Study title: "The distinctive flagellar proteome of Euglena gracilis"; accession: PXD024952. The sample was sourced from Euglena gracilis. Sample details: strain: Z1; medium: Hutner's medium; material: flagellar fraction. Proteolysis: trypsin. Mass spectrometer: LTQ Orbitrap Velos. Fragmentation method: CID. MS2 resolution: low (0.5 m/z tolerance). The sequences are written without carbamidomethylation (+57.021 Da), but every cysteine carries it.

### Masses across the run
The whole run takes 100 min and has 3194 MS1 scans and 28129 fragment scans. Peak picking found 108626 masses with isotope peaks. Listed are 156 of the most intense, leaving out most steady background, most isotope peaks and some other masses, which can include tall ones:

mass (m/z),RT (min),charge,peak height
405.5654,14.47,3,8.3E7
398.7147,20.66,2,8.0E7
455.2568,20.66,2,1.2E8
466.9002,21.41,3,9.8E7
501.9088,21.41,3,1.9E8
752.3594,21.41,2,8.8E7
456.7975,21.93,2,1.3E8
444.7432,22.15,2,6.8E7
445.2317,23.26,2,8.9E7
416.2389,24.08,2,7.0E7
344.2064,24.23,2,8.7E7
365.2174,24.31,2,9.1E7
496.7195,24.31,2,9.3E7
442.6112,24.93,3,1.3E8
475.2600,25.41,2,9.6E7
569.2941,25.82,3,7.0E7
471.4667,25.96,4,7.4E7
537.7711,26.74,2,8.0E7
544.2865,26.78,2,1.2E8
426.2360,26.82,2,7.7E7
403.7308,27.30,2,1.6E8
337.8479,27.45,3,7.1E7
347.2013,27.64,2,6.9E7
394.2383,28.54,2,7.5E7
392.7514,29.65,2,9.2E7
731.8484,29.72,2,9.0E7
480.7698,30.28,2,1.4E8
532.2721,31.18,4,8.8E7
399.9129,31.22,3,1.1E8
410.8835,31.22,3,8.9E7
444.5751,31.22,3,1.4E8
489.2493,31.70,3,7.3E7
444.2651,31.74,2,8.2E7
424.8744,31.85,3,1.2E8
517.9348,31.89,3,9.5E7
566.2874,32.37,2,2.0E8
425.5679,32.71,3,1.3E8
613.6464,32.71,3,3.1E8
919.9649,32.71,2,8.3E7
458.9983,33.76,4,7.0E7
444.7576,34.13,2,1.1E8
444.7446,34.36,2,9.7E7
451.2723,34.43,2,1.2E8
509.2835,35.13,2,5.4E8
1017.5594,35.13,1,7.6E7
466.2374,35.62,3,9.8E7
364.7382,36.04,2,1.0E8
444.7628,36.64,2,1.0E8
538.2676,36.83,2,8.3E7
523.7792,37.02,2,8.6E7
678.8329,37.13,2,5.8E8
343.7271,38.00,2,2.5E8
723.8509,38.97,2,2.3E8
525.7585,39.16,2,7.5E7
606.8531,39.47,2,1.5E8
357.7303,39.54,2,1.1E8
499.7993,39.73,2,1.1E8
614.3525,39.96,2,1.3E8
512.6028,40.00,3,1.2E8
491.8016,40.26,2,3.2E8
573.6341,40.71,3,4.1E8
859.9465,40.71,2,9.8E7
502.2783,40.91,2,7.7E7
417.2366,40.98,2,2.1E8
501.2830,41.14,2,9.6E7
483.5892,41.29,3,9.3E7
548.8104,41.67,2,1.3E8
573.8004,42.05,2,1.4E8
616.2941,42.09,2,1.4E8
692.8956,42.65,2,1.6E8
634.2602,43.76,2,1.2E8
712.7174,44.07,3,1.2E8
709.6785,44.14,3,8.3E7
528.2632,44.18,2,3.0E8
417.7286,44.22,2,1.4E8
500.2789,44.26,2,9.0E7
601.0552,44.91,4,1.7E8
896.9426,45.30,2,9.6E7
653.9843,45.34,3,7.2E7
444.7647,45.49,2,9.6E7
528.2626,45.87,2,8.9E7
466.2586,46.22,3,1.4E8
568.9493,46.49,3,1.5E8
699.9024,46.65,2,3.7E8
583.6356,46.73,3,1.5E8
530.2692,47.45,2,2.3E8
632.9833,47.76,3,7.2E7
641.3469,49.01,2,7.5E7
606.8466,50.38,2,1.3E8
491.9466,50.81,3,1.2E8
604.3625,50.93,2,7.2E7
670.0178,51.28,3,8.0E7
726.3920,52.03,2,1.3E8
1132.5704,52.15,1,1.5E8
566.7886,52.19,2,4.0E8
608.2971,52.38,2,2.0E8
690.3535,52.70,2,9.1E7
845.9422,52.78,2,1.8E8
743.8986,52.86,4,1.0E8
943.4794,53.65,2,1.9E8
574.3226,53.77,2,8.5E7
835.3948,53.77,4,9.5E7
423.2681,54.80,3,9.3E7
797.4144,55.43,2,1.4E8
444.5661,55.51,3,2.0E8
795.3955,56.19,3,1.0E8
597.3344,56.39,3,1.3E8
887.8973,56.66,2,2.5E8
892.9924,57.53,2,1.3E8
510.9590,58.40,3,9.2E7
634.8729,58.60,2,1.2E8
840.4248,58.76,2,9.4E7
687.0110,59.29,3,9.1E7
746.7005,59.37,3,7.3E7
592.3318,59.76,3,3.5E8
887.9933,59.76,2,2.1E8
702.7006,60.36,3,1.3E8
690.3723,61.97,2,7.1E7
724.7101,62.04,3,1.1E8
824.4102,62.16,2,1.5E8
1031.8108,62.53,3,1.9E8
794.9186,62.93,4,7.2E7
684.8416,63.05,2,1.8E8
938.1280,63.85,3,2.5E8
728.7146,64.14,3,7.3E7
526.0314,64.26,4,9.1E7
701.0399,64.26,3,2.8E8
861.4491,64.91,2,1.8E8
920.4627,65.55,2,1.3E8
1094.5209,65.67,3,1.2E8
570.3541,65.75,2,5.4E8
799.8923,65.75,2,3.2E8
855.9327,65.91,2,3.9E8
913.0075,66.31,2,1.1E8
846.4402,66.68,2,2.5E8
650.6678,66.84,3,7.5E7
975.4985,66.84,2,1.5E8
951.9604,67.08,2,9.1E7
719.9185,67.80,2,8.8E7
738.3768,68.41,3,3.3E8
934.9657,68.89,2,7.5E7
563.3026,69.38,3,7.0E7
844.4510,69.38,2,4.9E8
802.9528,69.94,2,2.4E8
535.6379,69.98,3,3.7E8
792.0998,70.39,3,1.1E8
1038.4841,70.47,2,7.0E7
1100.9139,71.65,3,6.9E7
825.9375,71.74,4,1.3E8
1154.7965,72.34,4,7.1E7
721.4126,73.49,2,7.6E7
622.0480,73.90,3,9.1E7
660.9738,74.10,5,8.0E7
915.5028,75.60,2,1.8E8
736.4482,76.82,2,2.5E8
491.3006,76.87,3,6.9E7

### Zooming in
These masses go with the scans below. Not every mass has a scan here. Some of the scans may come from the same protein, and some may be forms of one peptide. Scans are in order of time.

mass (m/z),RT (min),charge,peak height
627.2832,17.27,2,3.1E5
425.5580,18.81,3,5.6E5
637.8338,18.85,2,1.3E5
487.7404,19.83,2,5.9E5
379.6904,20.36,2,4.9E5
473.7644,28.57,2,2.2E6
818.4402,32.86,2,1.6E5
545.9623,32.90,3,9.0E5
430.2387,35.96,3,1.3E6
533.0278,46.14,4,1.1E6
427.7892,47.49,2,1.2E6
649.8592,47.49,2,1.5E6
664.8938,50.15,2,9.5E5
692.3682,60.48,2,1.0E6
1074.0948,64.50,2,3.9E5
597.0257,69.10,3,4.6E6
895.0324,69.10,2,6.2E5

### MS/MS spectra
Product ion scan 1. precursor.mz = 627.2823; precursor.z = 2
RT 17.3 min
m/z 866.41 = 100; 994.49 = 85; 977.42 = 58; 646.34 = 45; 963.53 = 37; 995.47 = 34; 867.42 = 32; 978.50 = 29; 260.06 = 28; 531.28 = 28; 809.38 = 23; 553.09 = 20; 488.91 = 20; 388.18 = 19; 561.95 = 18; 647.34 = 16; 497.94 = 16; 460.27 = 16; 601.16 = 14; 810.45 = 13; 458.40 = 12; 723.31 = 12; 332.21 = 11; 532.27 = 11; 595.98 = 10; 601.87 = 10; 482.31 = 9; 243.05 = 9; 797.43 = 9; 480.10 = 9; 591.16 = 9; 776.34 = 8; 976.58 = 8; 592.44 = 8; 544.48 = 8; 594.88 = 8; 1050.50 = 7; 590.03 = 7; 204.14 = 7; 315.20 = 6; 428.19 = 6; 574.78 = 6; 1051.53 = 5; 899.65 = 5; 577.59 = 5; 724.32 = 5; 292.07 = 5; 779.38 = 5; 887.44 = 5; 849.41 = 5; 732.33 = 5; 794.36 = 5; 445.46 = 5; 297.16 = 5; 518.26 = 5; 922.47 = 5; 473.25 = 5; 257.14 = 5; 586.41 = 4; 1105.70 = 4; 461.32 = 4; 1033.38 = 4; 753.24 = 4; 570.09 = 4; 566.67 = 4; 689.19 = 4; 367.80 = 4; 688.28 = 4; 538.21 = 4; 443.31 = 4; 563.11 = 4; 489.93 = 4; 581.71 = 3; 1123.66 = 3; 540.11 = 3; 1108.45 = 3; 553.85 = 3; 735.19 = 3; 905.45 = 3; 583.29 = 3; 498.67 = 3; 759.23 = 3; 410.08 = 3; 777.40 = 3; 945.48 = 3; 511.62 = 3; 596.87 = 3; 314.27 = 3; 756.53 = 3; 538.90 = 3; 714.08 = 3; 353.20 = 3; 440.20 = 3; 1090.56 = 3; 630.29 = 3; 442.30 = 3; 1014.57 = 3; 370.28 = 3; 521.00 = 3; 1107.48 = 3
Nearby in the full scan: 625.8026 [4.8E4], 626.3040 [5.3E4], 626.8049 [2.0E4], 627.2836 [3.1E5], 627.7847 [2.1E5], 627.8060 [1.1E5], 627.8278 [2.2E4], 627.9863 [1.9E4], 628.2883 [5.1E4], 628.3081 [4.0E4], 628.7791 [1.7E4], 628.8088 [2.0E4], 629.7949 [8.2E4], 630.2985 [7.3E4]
ID: MQQGYDAQQGK [99%]
Assignments:
y2: 204.14
b2-NH3: 243.05
b2: 260.06
y3: 332.21
b3: 388.18
b4-NH3: 428.19
y4-H2O: 442.30
y4: 460.27
y4 isotope: 461.32
y9-H2O 2+: 488.91
y9 2+: 497.94
y5: 531.28
y5 isotope: 532.27
y10 2+: 561.95
b5-NH3: 591.16
y6: 646.34
y6 isotope: 647.34
b6: 723.31
b6 isotope: 724.32
b7-H2O: 776.34
b7: 794.36
y7: 809.38
y7 isotope: 810.45
y8-NH3: 849.41
y8: 866.41
y8 isotope: 867.42
b8-NH3: 905.45
b8: 922.47
y9-NH3: 977.42
y9-NH3 isotope: 978.50
y9: 994.49
y9 isotope: 995.47
b9-NH3: 1033.38
b9: 1050.50
b9 isotope: 1051.53
b10: 1107.48

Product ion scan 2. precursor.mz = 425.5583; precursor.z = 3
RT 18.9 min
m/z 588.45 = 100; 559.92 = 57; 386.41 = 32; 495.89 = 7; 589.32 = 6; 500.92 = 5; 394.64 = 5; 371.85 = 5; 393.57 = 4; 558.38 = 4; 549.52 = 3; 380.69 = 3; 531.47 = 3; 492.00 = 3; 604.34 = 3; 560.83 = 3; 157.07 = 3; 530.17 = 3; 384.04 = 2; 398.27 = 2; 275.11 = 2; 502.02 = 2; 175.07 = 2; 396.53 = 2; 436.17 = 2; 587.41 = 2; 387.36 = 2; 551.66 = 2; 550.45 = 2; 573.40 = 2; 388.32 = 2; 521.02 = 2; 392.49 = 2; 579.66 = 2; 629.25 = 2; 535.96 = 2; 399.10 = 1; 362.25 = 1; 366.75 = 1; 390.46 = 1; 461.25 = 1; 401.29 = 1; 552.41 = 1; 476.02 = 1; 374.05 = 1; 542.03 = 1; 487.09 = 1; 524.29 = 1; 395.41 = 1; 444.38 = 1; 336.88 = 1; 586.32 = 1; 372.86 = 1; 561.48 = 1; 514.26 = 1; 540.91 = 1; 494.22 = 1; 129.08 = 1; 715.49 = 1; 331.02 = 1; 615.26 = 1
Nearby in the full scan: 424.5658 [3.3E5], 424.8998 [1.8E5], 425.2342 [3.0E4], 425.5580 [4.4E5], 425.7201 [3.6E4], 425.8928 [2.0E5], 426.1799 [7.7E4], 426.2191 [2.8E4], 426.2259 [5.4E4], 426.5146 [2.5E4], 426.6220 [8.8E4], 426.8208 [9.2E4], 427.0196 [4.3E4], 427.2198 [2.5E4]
ID: VGGASDVEVGEKK [99%]
Assignments:
b2: 157.07
y2: 275.11
y7 2+: 394.64
b10 2+: 436.17
y9 2+: 495.89
y10 2+: 531.47
y11 2+: 559.92
y12 2+: 588.45

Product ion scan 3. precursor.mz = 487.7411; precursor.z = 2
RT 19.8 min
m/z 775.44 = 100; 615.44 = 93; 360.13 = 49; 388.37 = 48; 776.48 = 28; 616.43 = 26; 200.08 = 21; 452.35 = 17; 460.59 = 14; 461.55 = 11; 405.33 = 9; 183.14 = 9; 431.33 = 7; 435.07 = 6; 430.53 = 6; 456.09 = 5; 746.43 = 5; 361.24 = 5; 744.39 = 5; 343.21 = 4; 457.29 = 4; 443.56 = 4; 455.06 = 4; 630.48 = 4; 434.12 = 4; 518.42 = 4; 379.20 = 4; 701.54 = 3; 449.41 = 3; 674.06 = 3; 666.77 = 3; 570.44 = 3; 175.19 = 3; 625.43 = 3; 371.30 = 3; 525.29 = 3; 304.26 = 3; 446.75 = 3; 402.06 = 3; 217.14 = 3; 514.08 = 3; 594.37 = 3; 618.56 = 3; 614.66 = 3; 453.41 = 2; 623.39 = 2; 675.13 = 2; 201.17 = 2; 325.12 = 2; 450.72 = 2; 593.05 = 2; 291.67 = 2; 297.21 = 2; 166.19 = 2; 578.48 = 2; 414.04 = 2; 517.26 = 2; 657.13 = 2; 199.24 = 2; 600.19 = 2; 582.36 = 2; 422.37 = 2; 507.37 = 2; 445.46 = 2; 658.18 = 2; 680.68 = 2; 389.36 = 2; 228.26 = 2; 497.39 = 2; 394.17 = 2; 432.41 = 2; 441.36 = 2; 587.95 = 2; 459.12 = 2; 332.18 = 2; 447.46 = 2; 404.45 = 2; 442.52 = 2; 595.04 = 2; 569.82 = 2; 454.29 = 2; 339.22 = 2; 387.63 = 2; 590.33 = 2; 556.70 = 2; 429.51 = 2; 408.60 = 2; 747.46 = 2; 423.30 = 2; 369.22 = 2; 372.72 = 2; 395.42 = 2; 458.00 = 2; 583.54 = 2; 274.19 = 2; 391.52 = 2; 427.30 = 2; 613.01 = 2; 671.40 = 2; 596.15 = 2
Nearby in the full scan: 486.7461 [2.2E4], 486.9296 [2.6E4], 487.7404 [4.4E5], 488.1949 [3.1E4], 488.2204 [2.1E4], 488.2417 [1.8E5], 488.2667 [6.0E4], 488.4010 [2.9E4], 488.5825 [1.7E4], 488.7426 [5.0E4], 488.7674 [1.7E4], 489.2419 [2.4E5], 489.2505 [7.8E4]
ID: AQCPITER [99%]
Assignments:
y1: 175.19
b2-NH3: 183.14
b2: 200.08
y2: 304.26
b3-NH3: 343.21
b3: 360.13
b3 isotope: 361.24
y6 2+: 388.37
y3: 405.33
y7 2+: 452.35
b4: 457.29
y4: 518.42
b5: 570.44
y5: 615.44
y5 isotope: 616.43
y6: 775.44
y6 isotope: 776.48

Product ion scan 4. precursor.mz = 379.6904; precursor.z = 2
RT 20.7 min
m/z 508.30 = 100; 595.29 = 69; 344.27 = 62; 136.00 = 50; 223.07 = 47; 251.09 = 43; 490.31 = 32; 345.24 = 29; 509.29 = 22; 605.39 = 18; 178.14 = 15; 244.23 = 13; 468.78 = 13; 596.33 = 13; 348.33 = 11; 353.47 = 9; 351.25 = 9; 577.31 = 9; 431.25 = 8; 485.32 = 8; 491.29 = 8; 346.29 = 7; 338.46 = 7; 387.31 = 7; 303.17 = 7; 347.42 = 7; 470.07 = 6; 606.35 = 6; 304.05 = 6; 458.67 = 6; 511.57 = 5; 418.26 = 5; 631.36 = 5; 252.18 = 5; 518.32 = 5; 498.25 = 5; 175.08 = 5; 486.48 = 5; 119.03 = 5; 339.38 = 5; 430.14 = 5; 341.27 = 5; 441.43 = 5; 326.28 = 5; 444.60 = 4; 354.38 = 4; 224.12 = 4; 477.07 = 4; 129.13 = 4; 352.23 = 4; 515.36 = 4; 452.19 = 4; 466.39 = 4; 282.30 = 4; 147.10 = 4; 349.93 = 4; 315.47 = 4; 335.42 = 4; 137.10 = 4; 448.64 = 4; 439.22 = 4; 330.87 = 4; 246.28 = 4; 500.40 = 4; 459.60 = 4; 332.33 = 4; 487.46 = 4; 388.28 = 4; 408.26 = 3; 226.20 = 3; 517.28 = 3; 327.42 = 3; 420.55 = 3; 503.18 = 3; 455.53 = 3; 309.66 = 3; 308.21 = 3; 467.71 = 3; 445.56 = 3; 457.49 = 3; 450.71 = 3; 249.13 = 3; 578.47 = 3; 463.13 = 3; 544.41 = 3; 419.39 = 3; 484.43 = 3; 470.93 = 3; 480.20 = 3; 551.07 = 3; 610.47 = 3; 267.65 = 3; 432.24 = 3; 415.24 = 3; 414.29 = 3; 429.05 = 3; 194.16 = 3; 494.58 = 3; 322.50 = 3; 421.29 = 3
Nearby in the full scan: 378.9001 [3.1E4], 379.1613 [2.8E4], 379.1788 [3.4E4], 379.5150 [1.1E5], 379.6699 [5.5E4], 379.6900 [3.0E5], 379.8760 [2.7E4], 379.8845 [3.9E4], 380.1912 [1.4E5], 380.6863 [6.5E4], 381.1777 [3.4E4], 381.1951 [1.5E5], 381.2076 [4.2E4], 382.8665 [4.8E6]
ID: unassigned

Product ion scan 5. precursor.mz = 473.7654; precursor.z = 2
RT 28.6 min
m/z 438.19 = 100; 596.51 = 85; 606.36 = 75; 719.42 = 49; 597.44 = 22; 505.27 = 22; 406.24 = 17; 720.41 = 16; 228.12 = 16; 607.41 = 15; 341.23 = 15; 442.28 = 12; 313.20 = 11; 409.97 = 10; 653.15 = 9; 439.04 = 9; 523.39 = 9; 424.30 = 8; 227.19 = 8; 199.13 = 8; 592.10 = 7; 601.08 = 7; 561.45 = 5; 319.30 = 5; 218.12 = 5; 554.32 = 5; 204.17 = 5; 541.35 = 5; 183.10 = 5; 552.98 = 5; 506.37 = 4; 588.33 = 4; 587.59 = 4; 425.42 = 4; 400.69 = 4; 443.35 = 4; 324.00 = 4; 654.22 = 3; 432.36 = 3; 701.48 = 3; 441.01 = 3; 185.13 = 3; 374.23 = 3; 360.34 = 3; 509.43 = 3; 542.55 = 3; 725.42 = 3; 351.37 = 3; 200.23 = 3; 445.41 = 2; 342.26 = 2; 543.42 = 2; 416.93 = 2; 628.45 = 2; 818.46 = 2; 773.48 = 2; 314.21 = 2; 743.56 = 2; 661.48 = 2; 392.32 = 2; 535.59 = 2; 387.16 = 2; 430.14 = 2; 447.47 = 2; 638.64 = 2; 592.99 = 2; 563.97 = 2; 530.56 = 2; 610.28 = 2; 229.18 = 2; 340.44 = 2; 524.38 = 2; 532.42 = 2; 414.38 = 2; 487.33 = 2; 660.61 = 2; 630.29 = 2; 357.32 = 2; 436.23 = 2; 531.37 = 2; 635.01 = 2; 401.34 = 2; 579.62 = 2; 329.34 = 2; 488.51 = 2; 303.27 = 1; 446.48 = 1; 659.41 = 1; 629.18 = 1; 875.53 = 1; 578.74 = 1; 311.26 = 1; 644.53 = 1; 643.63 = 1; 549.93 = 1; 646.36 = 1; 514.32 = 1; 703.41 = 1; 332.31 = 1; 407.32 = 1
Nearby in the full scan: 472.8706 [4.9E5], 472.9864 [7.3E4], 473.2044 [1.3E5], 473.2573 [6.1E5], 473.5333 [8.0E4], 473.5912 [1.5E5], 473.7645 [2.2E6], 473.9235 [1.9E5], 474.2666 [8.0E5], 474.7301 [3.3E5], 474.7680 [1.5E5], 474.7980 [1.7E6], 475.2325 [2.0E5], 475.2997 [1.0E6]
ID: AGVITVSDGK [99%]
Assignments:
y2: 204.17
b3: 228.12
a4: 313.20
y3: 319.30
b4: 341.23
y4: 406.24
y4 isotope: 407.32
y8 2+: 409.97
b5-H2O: 424.30
y9 2+: 438.19
b5: 442.28
b5 isotope: 443.35
y5: 505.27
y5 isotope: 506.37
b6-H2O: 523.39
b6-H2O isotope: 524.38
b6: 541.35
y6-H2O: 588.33
y6: 606.36
y6 isotope: 607.41
b7: 628.45
y7-H2O: 701.48
y7: 719.42
y7 isotope: 720.41
b8-H2O: 725.42
b8: 743.56
y8: 818.46

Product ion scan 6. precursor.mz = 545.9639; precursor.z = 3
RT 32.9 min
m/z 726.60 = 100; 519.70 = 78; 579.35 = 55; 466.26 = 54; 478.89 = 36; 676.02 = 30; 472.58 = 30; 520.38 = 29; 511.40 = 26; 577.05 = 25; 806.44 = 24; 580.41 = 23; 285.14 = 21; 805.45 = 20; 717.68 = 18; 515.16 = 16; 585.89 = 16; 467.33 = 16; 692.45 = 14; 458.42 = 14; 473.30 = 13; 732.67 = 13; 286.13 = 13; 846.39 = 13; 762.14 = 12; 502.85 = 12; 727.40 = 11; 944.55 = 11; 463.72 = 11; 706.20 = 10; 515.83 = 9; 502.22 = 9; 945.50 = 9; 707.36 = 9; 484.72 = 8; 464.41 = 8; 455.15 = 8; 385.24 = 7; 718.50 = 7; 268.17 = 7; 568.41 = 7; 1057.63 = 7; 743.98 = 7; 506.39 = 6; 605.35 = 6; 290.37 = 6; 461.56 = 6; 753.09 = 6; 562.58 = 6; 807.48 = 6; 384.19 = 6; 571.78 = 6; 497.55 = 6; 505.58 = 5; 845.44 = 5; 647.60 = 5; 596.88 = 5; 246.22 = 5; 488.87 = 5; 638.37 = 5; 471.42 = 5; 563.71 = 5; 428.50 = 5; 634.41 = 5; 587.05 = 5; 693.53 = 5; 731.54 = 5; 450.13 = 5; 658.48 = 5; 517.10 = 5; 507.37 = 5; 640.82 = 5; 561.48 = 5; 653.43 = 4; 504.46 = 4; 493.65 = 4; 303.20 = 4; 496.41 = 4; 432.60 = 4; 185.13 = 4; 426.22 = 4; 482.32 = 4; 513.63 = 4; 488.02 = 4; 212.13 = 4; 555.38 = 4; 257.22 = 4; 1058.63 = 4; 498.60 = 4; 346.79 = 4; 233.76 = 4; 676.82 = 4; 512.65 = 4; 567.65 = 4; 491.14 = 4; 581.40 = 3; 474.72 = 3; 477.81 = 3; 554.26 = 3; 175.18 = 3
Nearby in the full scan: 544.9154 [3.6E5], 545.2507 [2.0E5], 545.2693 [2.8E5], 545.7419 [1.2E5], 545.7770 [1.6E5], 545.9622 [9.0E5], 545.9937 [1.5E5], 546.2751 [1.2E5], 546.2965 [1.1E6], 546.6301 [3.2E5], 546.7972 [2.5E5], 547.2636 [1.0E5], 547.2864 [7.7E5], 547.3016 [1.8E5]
ID: LATGTEKNELLYQR [99%]
Assignments:
y1: 175.18
b2: 185.13
y2-H2O: 285.14
y2: 303.20
b9-H2O 2+: 463.72
y3: 466.26
y3 isotope: 467.33
b9 2+: 472.58
y12 3+: 484.72
b10-H2O 2+: 520.38
b11-H2O 2+: 577.05
y4: 579.35
y4 isotope: 580.41
b11 2+: 585.89
y9 2+: 596.88
y11 2+: 676.02
y5: 692.45
y5 isotope: 693.53
y12 2+: 726.60
y13 2+: 762.14
b9: 944.55
b10: 1057.63
b10 isotope: 1058.63

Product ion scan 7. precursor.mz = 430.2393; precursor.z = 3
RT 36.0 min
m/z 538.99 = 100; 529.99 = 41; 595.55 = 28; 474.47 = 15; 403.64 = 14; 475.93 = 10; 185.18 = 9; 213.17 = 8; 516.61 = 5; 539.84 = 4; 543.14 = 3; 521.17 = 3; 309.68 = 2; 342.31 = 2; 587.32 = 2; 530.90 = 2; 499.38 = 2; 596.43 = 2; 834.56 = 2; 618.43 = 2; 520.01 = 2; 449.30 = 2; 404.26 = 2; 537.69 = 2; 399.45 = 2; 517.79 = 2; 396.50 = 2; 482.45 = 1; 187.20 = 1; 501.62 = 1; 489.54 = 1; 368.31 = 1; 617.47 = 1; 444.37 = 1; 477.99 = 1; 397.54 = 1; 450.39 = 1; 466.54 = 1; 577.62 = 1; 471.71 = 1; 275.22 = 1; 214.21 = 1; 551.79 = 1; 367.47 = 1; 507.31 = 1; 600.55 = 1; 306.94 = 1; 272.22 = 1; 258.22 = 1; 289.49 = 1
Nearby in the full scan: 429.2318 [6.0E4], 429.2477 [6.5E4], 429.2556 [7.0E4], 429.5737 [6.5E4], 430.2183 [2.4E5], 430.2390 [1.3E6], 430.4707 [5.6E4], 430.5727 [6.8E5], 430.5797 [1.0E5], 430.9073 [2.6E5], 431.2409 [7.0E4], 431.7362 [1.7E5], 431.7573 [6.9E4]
ID: VLELTDDDIKK [99%]
Assignments:
a2: 185.18
b2: 213.17
y5 2+: 309.68
b3: 342.31
y8 2+: 474.47
y9-H2O 2+: 529.99
y9 2+: 538.99
y10 2+: 595.55

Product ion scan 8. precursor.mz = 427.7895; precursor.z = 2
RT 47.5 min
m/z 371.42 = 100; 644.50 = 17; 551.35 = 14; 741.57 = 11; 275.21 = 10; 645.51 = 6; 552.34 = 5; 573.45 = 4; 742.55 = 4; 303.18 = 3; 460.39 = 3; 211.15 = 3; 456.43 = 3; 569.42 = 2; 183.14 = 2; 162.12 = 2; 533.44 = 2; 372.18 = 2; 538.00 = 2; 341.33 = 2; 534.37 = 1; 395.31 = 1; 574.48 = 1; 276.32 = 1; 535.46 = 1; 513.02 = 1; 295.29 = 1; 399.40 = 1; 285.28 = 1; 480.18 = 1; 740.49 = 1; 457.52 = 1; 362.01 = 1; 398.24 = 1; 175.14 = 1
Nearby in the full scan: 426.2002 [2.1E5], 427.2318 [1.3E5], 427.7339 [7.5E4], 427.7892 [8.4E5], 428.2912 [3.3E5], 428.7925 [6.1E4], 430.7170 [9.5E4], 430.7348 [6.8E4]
ID: LPAITIVK [75%]
Assignments:
a2: 183.14
b2: 211.15
y7 2+: 371.42
y4: 460.39
y5: 573.45
y5 isotope: 574.48
y6: 644.50
y6 isotope: 645.51
y7: 741.57
y7 isotope: 742.55

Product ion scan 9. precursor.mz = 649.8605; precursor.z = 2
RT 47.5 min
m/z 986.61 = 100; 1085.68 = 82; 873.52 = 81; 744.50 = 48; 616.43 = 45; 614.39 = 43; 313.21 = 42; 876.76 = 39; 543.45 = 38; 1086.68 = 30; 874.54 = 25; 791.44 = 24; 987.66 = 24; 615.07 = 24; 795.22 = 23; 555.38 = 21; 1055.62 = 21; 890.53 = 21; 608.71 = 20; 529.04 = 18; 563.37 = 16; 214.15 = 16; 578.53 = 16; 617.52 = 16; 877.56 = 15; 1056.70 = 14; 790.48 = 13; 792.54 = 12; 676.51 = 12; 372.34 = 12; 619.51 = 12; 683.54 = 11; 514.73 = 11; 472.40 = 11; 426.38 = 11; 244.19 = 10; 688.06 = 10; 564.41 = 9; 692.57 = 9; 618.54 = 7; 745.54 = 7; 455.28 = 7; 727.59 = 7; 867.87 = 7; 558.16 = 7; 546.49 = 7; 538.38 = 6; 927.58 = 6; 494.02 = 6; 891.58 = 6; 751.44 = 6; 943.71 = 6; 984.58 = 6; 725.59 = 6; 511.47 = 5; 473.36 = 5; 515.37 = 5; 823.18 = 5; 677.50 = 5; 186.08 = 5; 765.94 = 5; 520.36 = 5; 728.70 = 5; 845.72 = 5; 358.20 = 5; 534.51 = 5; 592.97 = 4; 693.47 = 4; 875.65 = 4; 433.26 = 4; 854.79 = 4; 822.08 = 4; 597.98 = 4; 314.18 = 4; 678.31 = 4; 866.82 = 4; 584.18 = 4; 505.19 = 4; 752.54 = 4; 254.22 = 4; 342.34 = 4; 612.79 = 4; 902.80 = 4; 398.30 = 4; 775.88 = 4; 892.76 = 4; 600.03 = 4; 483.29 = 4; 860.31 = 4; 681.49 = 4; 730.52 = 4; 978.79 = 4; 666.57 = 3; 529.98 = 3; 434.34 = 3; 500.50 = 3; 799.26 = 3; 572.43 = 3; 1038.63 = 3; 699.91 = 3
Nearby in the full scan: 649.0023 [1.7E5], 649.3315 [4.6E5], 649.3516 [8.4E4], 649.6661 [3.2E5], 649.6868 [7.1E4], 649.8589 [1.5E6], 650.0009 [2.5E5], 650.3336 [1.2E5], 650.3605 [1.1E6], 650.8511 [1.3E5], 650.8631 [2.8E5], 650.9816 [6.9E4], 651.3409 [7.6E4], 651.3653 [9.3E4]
ID: NVVIEQPFGAPK [99%]
Assignments:
b2: 214.15
y2: 244.19
b3: 313.21
y4: 372.34
a4: 398.30
b4: 426.38
b5-NH3: 538.38
y10 2+: 543.45
b5: 555.38
y6: 616.43
y6 isotope: 617.52
b6: 683.54
y7: 744.50
y7 isotope: 745.54
y8: 873.52
y8 isotope: 874.54
b8: 927.58
b9: 984.58
y9: 986.61
y9 isotope: 987.66
b10-NH3: 1038.63
b10: 1055.62
b10 isotope: 1056.70
y10: 1085.68
y10 isotope: 1086.68

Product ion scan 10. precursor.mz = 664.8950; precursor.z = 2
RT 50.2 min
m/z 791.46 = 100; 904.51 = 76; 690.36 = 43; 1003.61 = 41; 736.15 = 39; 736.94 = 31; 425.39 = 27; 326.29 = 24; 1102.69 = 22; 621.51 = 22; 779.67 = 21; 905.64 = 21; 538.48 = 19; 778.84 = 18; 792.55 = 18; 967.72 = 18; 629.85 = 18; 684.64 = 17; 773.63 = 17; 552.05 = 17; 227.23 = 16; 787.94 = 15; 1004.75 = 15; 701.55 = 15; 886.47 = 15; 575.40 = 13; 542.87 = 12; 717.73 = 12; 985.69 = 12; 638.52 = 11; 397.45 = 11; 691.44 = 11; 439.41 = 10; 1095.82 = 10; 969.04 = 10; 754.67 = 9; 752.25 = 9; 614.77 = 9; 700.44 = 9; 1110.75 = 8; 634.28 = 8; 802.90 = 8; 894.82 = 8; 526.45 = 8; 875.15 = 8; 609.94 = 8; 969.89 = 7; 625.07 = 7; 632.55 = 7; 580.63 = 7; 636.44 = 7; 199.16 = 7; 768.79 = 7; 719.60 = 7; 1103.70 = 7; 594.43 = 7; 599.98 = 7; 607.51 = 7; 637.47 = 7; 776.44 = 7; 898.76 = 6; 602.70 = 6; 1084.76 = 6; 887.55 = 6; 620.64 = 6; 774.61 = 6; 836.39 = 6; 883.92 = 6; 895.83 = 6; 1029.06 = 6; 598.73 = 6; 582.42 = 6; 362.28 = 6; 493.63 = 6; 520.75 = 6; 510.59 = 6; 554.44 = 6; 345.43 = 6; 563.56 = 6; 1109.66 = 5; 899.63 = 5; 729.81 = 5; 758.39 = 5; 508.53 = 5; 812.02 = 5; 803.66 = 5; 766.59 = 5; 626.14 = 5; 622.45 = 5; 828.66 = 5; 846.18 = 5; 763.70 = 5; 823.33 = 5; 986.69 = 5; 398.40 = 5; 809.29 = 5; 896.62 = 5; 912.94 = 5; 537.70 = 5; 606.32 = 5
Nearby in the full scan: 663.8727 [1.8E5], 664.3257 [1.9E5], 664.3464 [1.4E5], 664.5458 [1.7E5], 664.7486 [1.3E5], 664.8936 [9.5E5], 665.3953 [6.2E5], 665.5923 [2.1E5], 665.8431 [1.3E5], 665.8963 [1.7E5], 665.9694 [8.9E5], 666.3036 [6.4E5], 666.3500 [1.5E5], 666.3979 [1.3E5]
ID: ILVVLTDNVQSK [99%]
Assignments:
a2: 199.16
b2: 227.23
b3: 326.29
y3: 362.28
a4: 397.45
b4: 425.39
b5: 538.48
y10 2+: 552.05
y5: 575.40
b6-H2O: 621.51
b6-H2O isotope: 622.45
y6: 690.36
y6 isotope: 691.44
b7: 754.67
y7: 791.46
y7 isotope: 792.55
y8: 904.51
y8 isotope: 905.64
b9: 967.72
y9: 1003.61
y9 isotope: 1004.75
y10-H2O: 1084.76
b10: 1095.82
y10: 1102.69
y10 isotope: 1103.70

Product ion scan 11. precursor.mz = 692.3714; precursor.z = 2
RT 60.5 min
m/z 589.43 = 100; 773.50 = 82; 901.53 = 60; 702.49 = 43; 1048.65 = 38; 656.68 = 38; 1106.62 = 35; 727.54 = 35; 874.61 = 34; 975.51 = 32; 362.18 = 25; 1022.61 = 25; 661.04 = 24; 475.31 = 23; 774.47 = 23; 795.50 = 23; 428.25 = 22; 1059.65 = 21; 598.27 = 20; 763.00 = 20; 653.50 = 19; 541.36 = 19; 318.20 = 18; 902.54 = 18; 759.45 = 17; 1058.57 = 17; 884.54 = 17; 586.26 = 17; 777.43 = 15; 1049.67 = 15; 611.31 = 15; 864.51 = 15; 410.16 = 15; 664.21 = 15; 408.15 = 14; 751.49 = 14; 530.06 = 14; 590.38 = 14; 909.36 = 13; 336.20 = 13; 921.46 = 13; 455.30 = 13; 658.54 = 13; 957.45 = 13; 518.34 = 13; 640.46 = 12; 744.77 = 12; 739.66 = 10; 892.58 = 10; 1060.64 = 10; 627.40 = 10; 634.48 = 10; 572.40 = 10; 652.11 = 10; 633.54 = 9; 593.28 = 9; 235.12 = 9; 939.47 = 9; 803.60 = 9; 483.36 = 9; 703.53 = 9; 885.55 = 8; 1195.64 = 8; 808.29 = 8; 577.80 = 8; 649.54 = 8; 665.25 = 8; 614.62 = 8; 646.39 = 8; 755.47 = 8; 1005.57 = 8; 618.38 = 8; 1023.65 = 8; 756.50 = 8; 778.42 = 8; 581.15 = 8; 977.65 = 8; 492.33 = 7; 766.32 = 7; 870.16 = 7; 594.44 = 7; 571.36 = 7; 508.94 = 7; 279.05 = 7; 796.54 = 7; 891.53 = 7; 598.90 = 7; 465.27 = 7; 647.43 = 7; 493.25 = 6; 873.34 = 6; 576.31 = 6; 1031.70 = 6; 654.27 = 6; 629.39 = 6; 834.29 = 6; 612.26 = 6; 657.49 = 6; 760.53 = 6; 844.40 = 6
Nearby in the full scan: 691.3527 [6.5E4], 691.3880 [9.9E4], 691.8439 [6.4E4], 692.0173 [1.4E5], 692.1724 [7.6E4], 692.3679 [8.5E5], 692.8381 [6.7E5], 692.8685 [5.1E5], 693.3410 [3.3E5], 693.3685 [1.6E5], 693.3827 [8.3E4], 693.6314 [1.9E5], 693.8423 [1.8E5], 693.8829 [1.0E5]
ID: TSFFQALNINTK [99%]
Assignments:
b3-H2O: 318.20
b3: 336.20
y3: 362.18
a4: 455.30
b4-H2O: 465.27
y4: 475.31
b4: 483.36
y5-H2O: 571.36
y5-NH3: 572.40
y5: 589.43
y5 isotope: 590.38
b5-H2O: 593.28
b5: 611.31
b5 isotope: 612.26
y6: 702.49
y6 isotope: 703.53
y7-H2O: 755.47
y7: 773.50
y7 isotope: 774.47
b7-H2O: 777.43
b7: 795.50
b7 isotope: 796.54
y8-NH3: 884.54
y8-NH3 isotope: 885.55
b8-H2O: 891.53
b8-NH3: 892.58
y8: 901.53
y8 isotope: 902.54
b8: 909.36
b9-NH3: 1005.57
b9: 1022.61
b9 isotope: 1023.65
y9-NH3: 1031.70
y9: 1048.65
y9 isotope: 1049.67
y10: 1195.64

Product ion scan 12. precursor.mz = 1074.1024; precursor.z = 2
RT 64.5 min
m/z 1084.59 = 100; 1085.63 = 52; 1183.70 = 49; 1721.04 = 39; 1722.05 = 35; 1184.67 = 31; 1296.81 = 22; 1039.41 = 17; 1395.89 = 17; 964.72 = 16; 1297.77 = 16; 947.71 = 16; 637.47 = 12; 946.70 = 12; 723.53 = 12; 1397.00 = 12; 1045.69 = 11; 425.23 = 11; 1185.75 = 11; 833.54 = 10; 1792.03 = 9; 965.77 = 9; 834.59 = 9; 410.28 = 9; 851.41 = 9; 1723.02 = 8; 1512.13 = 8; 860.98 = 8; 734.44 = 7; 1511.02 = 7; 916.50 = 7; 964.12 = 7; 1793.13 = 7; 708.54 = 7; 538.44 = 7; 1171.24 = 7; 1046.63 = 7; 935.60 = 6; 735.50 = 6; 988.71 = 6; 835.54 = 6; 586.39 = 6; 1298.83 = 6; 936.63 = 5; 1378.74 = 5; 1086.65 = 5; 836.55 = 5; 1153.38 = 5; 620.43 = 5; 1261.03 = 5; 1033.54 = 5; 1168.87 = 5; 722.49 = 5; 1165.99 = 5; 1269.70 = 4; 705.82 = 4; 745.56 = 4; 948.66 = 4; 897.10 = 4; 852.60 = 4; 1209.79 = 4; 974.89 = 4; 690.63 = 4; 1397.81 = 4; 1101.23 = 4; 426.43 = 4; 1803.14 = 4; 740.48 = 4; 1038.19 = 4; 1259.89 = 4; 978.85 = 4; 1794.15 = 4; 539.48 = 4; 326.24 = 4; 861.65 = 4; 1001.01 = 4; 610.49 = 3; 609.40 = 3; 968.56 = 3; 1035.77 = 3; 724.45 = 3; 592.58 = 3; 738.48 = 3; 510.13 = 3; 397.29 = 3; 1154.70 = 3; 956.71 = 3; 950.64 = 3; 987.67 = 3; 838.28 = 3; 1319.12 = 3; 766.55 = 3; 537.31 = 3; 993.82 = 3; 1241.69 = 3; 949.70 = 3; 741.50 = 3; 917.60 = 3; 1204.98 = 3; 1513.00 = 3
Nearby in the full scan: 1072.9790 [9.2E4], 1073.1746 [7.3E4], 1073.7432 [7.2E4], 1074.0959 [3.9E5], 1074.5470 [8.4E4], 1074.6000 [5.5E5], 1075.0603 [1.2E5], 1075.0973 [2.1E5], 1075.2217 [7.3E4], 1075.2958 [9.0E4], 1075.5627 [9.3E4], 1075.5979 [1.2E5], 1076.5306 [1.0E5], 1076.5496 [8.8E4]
ID: QGAVAPLDVIVPAGNTGLEPTK [90%]
Assignments:
b5-NH3: 410.28
a7: 609.40
b7-NH3: 620.43
b7: 637.47
b8-H2O: 734.44
y7: 745.56
b9-H2O: 833.54
b9: 851.41
b9 isotope: 852.60
y9: 916.50
y9 isotope: 917.60
b10-H2O: 946.70
b10-NH3: 947.71
b10-NH3 isotope: 948.66
b10: 964.72
b10 isotope: 965.77
y10: 987.67
b11-H2O: 1045.69
y11: 1084.59
y11 isotope: 1085.63
y12: 1183.70
y12 isotope: 1184.67
y13: 1296.81
y13 isotope: 1297.77
y14: 1395.89
y14 isotope: 1397.00
y15: 1511.02
y15 isotope: 1512.13
y17: 1721.04
y17 isotope: 1722.05
y18: 1792.03
y18 isotope: 1793.13
b19: 1803.14

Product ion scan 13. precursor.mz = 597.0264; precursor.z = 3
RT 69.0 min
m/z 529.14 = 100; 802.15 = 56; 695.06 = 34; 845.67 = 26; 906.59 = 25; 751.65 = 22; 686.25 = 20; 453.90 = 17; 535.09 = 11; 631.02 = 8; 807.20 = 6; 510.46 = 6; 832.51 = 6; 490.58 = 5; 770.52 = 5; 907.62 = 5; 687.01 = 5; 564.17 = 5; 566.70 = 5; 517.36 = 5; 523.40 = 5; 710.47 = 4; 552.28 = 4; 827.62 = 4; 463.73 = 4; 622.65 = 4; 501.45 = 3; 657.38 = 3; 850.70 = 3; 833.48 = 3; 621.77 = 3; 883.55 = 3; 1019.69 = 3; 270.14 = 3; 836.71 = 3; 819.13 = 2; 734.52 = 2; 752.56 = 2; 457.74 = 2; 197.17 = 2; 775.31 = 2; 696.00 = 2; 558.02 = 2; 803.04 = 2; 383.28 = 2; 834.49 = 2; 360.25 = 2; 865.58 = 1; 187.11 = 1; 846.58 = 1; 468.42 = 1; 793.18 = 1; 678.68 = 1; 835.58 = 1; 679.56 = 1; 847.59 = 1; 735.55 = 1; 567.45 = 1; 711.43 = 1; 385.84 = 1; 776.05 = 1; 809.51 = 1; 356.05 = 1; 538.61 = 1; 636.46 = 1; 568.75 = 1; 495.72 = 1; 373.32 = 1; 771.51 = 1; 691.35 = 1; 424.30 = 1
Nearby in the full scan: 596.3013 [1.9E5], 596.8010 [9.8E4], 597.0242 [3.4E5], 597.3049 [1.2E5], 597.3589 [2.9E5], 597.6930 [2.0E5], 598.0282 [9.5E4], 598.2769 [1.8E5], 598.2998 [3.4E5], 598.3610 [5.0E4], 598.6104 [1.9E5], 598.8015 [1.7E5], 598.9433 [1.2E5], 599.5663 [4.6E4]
ID: VSTIQQILPVLEHIAK [99%]
Assignments:
b3-H2O: 270.14
y8 2+: 453.90
y9 2+: 510.46
b5: 529.14
y14 3+: 535.09
y11 2+: 631.02
b6: 657.38
y12-H2O 2+: 686.25
y12 2+: 695.06
y6: 710.47
y6 isotope: 711.43
y13 2+: 751.65
b7: 770.52
b7 isotope: 771.51
y14 2+: 802.15
y15 2+: 845.67
b8: 883.55
y8: 906.59
y8 isotope: 907.62
y9: 1019.69

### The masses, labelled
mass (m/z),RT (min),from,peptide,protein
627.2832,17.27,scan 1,MQQGYDAQQGK,HSP60
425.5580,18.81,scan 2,VGGASDVEVGEKK,HSP60
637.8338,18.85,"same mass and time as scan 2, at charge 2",VGGASDVEVGEKK,HSP60
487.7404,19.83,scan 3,AQCPITER,40S small subunit ribosomal protein uS7 (A0A7L5NXW3)
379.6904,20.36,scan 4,unknown,-
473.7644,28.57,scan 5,AGVITVSDGK,HSP60
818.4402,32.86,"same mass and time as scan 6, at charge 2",LATGTEKNELLYQR,60S large subunit ribosomal protein uL10 (A0A7L5NT17)
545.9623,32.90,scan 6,LATGTEKNELLYQR,60S large subunit ribosomal protein uL10 (A0A7L5NT17)
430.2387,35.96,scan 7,VLELTDDDIKK,60S large subunit ribosomal protein uL10 (A0A7L5NT17)
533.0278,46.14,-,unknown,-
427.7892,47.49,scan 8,LPAITIVK (uncertain),"HSP60, if the peptide is right"
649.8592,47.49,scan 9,NVVIEQPFGAPK,HSP60
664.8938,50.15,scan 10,ILVVLTDNVQSK,60S large subunit ribosomal protein uL10 (A0A7L5NT17)
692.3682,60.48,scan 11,TSFFQALNINTK,60S large subunit ribosomal protein uL10 (A0A7L5NT17)
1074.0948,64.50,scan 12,QGAVAPLDVIVPAGNTGLEPTK,60S large subunit ribosomal protein uL10 (A0A7L5NT17)
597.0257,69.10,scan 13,VSTIQQILPVLEHIAK,HSP60
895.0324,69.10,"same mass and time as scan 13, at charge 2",VSTIQQILPVLEHIAK,HSP60

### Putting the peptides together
- Scans 1, 2, 5, 9 and 13: 5 peptides of Chaperonin CPN60, mitochondrial (HSP60, Q39727, Euglena gracilis). These scans cover residues 50-61, 185-194, 240-255, 395-407 and 492-502 of its 569 residues. Scan 8 may belong here too.
- Scans 6, 7, 10, 11 and 12: 5 peptides of 60S large subunit ribosomal protein uL10 (A0A7L5NT17, Euglena gracilis). These scans cover residues 48-59, 90-103, 141-174 and 231-241 of its 348 residues.